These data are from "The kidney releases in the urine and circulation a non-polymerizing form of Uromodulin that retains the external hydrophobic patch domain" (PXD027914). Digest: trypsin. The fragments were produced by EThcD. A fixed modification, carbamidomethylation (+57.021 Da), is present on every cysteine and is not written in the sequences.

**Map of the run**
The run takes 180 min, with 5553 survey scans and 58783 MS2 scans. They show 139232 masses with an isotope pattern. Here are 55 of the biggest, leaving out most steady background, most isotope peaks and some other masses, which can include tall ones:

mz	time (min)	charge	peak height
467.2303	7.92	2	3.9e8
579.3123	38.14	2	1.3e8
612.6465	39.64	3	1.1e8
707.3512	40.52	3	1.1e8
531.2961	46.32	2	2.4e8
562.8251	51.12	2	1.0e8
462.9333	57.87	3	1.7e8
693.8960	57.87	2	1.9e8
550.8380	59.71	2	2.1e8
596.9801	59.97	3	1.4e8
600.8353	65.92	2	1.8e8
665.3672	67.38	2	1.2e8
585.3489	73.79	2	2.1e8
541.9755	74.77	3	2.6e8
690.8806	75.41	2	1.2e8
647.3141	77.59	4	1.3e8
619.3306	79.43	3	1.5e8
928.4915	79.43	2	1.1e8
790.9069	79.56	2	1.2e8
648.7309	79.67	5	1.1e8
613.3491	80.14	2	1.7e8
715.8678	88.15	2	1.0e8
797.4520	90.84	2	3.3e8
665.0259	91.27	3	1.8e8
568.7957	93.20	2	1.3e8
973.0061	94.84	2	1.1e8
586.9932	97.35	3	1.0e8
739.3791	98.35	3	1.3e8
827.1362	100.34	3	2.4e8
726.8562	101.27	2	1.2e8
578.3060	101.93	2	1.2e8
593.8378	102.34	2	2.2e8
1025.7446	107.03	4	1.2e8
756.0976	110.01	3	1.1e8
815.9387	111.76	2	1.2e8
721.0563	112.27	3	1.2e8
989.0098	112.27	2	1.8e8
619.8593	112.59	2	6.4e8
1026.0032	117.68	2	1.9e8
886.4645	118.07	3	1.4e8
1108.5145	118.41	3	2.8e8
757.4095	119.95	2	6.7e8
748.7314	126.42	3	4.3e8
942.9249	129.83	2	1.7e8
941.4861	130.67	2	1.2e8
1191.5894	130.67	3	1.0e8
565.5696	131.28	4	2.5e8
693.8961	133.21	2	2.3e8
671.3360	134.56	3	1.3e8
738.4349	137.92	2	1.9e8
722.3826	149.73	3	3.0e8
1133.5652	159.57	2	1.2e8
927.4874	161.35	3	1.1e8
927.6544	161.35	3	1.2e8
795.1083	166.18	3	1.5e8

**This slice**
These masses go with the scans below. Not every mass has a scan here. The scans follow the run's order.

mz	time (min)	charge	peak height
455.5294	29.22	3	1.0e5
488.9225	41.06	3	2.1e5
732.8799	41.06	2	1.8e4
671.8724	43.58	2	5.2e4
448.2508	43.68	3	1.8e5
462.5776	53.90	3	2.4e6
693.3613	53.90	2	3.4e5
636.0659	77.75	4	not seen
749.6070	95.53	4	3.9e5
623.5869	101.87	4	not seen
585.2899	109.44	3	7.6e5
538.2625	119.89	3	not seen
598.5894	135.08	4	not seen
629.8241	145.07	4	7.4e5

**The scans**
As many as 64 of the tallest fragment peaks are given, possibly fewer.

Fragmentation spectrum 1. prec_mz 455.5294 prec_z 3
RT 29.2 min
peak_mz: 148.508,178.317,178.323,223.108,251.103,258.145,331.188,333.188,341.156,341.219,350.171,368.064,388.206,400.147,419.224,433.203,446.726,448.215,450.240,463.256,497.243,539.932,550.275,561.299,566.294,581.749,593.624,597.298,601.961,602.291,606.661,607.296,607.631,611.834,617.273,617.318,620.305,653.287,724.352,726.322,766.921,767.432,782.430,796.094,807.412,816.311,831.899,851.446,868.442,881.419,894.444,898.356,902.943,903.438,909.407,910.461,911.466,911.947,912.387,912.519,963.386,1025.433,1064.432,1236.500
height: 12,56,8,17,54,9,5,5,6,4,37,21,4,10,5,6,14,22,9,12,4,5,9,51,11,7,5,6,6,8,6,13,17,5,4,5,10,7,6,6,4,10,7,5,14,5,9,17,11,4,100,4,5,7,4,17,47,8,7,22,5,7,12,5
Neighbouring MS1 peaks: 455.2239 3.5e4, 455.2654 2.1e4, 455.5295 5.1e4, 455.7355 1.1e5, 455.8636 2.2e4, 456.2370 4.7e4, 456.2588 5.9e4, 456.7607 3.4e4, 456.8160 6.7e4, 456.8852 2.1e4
Proposed peptide: DAHSPMCFTNGK (prob. 90%)
Peak labels: [(419.224, "y4"), (566.294, "y5"), (726.322, "y6"), (550.275, "z5"), (1025.433, "z9"), (581.749, "z10++"), (617.273, "z11++"), (400.147, "b7++"), (341.156, "c3"), (816.311, "c7"), (963.386, "c8"), (1064.432, "c9")]
Probable second peptide in the scan: SYVLDASR, 2+, precursor 455.74. Ions: b2 251.103, y3 333.188, b3 350.171, y4 448.215, b4 463.256, y5 561.299

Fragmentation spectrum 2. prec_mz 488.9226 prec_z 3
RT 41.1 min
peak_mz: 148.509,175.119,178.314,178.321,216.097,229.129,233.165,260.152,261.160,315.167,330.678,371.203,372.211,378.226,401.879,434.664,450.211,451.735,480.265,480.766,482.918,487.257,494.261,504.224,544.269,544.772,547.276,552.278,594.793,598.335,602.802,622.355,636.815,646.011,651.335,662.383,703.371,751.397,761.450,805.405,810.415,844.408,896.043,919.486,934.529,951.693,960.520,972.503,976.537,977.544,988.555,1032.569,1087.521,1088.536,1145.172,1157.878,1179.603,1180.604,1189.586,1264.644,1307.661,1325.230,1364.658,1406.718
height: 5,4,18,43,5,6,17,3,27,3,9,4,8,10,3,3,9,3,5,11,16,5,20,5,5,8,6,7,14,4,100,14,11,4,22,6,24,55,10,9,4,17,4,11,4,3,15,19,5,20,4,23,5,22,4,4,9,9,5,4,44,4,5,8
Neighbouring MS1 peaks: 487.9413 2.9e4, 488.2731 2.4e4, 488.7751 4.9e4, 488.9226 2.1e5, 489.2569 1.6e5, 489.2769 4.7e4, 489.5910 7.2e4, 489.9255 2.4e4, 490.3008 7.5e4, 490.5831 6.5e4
Proposed peptide: FITDKEAPLM(ox)QR (prob. 99%)
Peak labels: [(175.119, "y1"), (450.211, "y3"), (330.678, "y5++"), (552.278, "y9++"), (602.802, "y10++"), (547.276, "z4"), (844.408, "z7"), (972.503, "z8"), (1087.521, "z9"), (544.269, "z9++"), (594.793, "z10++"), (651.335, "z11++"), (261.160, "b2"), (805.405, "b7"), (451.735, "b8++"), (494.261, "c4"), (622.355, "c5"), (751.397, "c6"), (919.486, "c8"), (1032.569, "c9"), (1179.603, "c10"), (1307.661, "c11"), (1088.536, "z9+H"), (1189.586, "z10+H"), (636.815, "b11-H2O++"), (378.226, "c3-H"), (233.165, "a2"), (482.918, "p-H2O+++"), (1180.604, "c10 13C")]

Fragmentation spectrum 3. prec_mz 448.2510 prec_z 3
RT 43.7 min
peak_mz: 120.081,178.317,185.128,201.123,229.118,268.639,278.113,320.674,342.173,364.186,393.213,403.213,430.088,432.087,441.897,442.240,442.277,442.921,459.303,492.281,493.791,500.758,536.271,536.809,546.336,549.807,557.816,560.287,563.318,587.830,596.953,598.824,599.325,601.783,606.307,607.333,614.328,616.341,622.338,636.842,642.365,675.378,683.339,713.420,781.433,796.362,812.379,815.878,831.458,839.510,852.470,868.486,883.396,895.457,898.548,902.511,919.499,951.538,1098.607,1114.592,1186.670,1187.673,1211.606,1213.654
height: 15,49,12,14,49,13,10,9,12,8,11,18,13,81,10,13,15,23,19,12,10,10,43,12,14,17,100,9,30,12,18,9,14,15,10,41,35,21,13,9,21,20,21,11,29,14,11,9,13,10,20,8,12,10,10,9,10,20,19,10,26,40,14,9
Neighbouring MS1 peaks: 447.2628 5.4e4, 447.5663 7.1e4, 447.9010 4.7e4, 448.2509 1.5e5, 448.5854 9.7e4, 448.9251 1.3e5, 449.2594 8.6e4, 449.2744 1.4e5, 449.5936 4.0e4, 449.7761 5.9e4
Proposed peptide: VEFVANPKDPVK (prob. 98%)
Peak labels: [(868.486, "y8"), (557.816, "y10++"), (622.338, "y11++"), (442.240, "z4"), (781.433, "z7"), (852.470, "z8"), (951.538, "z9"), (1098.607, "z10"), (549.807, "z10++"), (614.328, "z11++"), (229.118, "b2"), (500.758, "b9++"), (598.824, "b11++"), (393.213, "c3"), (492.281, "c4"), (563.318, "c5"), (902.511, "c8"), (1114.592, "c10"), (1213.654, "c11"), (607.333, "c11++"), (201.123, "a2"), (120.081, "imm(F)"), (599.325, "b11++ 13C")]

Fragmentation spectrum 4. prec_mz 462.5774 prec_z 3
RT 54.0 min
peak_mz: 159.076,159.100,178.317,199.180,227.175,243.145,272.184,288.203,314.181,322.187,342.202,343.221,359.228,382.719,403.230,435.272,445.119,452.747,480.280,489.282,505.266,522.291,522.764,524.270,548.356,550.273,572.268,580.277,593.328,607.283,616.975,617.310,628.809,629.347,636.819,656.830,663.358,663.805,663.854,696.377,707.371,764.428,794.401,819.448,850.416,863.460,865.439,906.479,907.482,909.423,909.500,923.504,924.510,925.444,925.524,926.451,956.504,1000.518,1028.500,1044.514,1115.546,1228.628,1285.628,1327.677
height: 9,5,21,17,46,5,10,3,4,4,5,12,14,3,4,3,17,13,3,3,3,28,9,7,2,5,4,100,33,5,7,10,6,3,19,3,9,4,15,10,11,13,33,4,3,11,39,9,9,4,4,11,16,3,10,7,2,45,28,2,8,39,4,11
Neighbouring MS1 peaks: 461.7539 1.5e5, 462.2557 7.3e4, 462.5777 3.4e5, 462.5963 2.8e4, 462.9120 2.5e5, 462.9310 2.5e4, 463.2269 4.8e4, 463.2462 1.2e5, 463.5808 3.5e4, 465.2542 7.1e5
Proposed peptide: ILDYANGVHDIR (prob. 90%) / LLDYANGVHDIR (prob. 10%)
The sequence fits with Ile and with Leu.
Peak labels (top candidate): [(288.203, "y2"), (403.230, "y3"), (696.377, "y6"), (1044.514, "y9"), (522.764, "y9++"), (580.277, "y10++"), (636.819, "y11++"), (159.100, "z1"), (272.184, "z2"), (524.270, "z4"), (794.401, "z7"), (865.439, "z8"), (1028.500, "z9"), (572.268, "z10++"), (628.809, "z11++"), (227.175, "b2"), (342.202, "b3"), (505.266, "b4"), (359.228, "c3"), (522.291, "c4"), (593.328, "c5"), (707.371, "c6"), (863.460, "c8"), (1000.518, "c9"), (1115.546, "c10"), (1228.628, "c11"), (199.180, "a2")]

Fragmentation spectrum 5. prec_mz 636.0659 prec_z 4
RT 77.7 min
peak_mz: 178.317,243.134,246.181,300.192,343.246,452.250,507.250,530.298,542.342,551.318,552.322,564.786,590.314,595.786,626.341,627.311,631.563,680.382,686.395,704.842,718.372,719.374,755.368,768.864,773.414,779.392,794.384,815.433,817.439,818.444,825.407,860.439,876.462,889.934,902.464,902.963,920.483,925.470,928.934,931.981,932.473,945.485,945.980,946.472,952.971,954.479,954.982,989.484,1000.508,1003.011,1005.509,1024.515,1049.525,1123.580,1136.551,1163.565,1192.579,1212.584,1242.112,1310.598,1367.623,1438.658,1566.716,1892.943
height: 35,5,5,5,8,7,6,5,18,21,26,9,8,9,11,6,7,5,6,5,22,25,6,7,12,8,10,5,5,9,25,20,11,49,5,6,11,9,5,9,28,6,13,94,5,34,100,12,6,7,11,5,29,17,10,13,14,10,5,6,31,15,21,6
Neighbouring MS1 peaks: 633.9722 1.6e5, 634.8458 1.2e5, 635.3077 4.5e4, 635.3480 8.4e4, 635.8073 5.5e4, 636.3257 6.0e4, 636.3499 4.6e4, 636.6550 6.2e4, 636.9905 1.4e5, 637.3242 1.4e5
Proposed peptide: unidentified

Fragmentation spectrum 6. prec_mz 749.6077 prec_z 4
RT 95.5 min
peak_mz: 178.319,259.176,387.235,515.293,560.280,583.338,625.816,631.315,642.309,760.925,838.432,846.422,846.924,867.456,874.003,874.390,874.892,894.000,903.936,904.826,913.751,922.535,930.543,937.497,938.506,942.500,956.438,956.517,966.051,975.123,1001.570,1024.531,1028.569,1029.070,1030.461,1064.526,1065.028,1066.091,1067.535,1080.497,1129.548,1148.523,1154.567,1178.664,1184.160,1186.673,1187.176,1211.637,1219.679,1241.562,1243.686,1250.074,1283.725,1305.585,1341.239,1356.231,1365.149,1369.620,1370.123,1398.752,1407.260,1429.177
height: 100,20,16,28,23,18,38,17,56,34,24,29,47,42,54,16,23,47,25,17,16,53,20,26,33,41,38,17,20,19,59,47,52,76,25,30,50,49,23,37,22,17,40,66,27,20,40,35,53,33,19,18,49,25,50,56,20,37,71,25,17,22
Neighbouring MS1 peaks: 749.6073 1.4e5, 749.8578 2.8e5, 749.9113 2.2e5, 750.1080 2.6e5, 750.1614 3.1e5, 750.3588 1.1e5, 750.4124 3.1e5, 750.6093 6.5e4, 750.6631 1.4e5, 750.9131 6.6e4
Proposed peptide: LQQQWHVSQPQWQDALHECLAQQH (prob. 99%)
Peak labels: [(1305.585, "z11"), (874.390, "z14++"), (1030.461, "z17++"), (1148.523, "z19++"), (1241.562, "z20++"), (1369.620, "z22++"), (259.176, "c2"), (387.235, "c3"), (515.293, "c4"), (838.432, "c6"), (937.497, "c7"), (1024.531, "c8"), (846.422, "c13++"), (903.936, "c14++"), (1064.526, "c17++"), (1365.149, "c22++"), (1429.177, "c23++"), (846.924, "c13++ 13C"), (874.892, "z14++ 13C"), (1065.028, "c17++ 13C"), (1370.123, "z22++ 13C")]

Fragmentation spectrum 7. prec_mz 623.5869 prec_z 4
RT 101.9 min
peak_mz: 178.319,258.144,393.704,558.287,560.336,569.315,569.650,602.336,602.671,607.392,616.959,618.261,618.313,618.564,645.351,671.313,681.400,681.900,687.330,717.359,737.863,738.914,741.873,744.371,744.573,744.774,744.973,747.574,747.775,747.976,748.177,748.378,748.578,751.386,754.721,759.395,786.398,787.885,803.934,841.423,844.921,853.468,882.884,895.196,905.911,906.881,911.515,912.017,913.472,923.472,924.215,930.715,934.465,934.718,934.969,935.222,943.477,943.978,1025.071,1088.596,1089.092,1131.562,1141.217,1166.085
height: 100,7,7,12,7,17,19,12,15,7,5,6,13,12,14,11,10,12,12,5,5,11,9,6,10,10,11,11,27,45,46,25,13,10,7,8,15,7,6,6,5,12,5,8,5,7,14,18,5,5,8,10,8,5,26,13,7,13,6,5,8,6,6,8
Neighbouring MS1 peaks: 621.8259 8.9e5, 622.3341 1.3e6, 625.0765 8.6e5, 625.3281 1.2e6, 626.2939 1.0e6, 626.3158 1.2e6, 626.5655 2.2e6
Proposed peptide: APKPPVTPWKLEDFVVEPQEGK (prob. 90%)
Peak labels: [(558.287, "y5"), (687.330, "y6"), (786.398, "y7"), (393.704, "y7++"), (759.395, "y13++"), (671.313, "z6"), (751.386, "z13++"), (943.477, "z16++"), (803.934, "b14++"), (853.468, "b15++"), (569.315, "b15+++"), (602.336, "b16+++"), (645.351, "b17+++"), (607.392, "c6"), (560.336, "c10++"), (681.400, "c12++"), (738.914, "c13++"), (911.515, "c16++"), (1088.596, "c19++"), (569.650, "b15+++ 13C"), (602.671, "b16+++ 13C"), (681.900, "c12++ 13C"), (912.017, "c16++ 13C"), (943.978, "z16++ 13C"), (1089.092, "c19++ 13C")]

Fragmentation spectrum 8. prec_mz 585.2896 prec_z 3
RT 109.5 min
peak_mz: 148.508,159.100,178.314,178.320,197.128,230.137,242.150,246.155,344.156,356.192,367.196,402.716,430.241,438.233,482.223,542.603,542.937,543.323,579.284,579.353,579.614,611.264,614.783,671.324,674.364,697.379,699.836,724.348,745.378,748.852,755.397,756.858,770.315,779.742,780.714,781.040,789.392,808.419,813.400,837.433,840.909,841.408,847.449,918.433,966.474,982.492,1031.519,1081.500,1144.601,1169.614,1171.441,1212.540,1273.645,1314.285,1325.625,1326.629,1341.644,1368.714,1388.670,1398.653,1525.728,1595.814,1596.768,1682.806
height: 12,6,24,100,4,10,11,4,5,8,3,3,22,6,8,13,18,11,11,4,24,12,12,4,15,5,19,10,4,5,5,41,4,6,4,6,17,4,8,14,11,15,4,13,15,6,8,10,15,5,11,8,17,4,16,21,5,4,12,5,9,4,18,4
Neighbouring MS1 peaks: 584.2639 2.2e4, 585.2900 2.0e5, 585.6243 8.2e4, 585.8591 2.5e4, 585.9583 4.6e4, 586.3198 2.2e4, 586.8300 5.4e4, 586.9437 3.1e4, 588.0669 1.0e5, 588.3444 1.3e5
Proposed peptide: GAINGLMDEIIEDHAR (prob. 99%)
Peak labels: [(246.155, "y2"), (982.492, "y8"), (614.783, "y10++"), (1341.644, "y11"), (671.324, "y11++"), (699.836, "y12++"), (756.858, "y13++"), (813.400, "y14++"), (542.603, "y14+++"), (159.100, "z1"), (230.137, "z2"), (367.196, "z3"), (482.223, "z4"), (611.264, "z5"), (724.348, "z6"), (837.433, "z7"), (966.474, "z8"), (1081.500, "z9"), (1212.540, "z10"), (1325.625, "z11"), (748.852, "z13++"), (840.909, "z15++"), (242.150, "b3"), (356.192, "b4"), (430.241, "c5"), (543.323, "c6"), (674.364, "c7"), (789.392, "c8"), (918.433, "c9"), (1031.519, "c10"), (1144.601, "c11"), (1273.645, "c12"), (1388.670, "c13"), (1525.728, "c14"), (1596.768, "c15"), (1326.629, "z11+H"), (579.284, "p-H2O+++"), (579.614, "p-NH3+++"), (542.937, "y14+++ 13C"), (841.408, "z15++ 13C")]

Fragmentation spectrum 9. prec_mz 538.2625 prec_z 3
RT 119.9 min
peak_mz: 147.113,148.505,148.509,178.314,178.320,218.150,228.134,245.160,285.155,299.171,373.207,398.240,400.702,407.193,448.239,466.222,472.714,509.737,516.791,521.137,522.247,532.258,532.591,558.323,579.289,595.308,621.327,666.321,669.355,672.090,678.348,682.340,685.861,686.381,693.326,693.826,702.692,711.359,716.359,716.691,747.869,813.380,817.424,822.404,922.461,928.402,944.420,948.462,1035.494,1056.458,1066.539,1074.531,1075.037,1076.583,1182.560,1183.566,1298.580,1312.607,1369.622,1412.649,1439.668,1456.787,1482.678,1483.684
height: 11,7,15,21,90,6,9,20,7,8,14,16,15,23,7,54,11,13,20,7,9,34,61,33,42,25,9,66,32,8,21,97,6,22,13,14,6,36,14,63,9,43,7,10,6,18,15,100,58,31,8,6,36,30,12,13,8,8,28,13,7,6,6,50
Proposed peptide: LNAIEQMMSFETAK (prob. 99%)
Peak labels: [(147.113, "y1"), (218.150, "y2"), (448.239, "y4"), (595.308, "y5"), (682.340, "y6"), (813.380, "y7"), (407.193, "y7++"), (944.420, "y8"), (472.714, "y8++"), (693.326, "y12++"), (579.289, "z5"), (666.321, "z6"), (928.402, "z8"), (1056.458, "z9"), (1298.580, "z11"), (1369.622, "z12"), (228.134, "b2"), (299.171, "b3"), (669.355, "b6"), (245.160, "c2"), (558.323, "c5"), (686.381, "c6"), (817.424, "c7"), (948.462, "c8"), (1035.494, "c9"), (1182.560, "c10"), (1412.649, "c12"), (1483.684, "c13"), (1482.678, "c13-H"), (532.258, "p-H2O+++"), (532.591, "p-H2O+++ 13C"), (693.826, "y12++ 13C"), (1183.566, "c10 13C")]

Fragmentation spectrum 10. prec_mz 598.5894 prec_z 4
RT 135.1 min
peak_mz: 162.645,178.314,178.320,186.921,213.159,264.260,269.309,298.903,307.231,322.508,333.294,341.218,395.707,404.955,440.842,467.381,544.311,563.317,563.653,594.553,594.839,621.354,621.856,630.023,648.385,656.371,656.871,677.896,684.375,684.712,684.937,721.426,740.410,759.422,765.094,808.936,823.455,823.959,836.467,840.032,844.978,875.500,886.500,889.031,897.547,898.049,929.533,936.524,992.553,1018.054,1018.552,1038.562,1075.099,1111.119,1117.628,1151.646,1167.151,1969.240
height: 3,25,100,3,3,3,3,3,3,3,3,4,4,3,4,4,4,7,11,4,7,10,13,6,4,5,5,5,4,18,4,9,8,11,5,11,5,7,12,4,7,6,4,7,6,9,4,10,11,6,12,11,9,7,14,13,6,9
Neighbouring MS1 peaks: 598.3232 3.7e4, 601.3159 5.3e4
Proposed peptide: VGAIYTVGPYLFPHLIPQLHR (prob. 99%)
Peak labels: [(544.311, "y13+++"), (563.317, "y14+++"), (630.023, "y16+++"), (684.375, "y17+++"), (621.354, "z10++"), (677.896, "z11++"), (759.422, "z12++"), (836.467, "z14++"), (936.524, "z16++"), (1018.054, "z17++"), (740.410, "z19+++"), (341.218, "b4"), (721.426, "c7"), (875.500, "c9"), (1038.562, "c10"), (1151.646, "c11"), (823.455, "c15++"), (992.553, "c18++"), (1117.628, "c20++"), (563.653, "y14+++ 13C"), (621.856, "z10++ 13C"), (823.959, "c15++ 13C"), (1018.552, "z17++ 13C")]

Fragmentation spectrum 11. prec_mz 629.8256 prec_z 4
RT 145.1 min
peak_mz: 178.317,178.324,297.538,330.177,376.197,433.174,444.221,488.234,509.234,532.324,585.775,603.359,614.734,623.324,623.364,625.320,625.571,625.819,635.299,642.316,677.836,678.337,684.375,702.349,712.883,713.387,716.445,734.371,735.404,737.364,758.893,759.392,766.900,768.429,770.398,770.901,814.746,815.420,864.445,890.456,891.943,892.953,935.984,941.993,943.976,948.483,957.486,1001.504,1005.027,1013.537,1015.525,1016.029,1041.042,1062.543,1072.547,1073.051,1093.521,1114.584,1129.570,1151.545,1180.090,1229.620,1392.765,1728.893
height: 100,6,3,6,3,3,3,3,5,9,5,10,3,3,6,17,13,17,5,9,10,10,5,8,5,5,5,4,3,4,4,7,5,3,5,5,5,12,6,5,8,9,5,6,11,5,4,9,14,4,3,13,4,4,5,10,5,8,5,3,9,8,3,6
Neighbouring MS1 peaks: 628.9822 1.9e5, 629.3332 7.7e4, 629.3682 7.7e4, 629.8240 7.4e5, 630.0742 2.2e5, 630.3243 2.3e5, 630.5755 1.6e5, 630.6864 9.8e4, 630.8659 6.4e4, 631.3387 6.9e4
Proposed peptide: QFTDLLEHLRPGDLMVFNNTR (prob. 99%)
Peak labels: [(766.900, "y13++"), (488.234, "z4"), (635.299, "z5"), (734.371, "z6"), (1093.521, "z9"), (702.349, "z12++"), (758.893, "z13++"), (891.943, "z15++"), (948.483, "z16++"), (1005.027, "z17++"), (1062.543, "z18++"), (509.234, "c4"), (735.404, "c6"), (864.445, "c7"), (1001.504, "c8"), (1114.584, "c9"), (684.375, "c11++"), (712.883, "c12++"), (770.398, "c13++"), (941.993, "c16++"), (1015.525, "c17++"), (1072.547, "c18++"), (1129.570, "c19++"), (1180.090, "c20++"), (1151.545, "z10+H"), (625.320, "p-H2O++++"), (625.571, "p-NH3++++"), (625.819, "p-NH3++++ 13C"), (713.387, "c12++ 13C"), (770.901, "c13++ 13C"), (1073.051, "c18++ 13C")]

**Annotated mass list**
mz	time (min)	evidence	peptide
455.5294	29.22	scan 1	DAHSPMCFTNGK
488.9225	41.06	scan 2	FITDKEAPLM(ox)QR
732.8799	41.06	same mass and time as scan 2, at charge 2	FITDKEAPLM(ox)QR
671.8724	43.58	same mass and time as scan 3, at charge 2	VEFVANPKDPVK
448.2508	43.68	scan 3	VEFVANPKDPVK
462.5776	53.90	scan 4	ILDYANGVHDIR
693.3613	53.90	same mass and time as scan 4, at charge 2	ILDYANGVHDIR
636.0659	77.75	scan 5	unknown
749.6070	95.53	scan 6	LQQQWHVSQPQWQDALHECLAQQH
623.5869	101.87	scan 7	APKPPVTPWKLEDFVVEPQEGK
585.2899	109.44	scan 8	GAINGLMDEIIEDHAR
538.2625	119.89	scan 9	LNAIEQMMSFETAK
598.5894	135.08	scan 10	VGAIYTVGPYLFPHLIPQLHR
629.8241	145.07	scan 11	QFTDLLEHLRPGDLMVFNNTR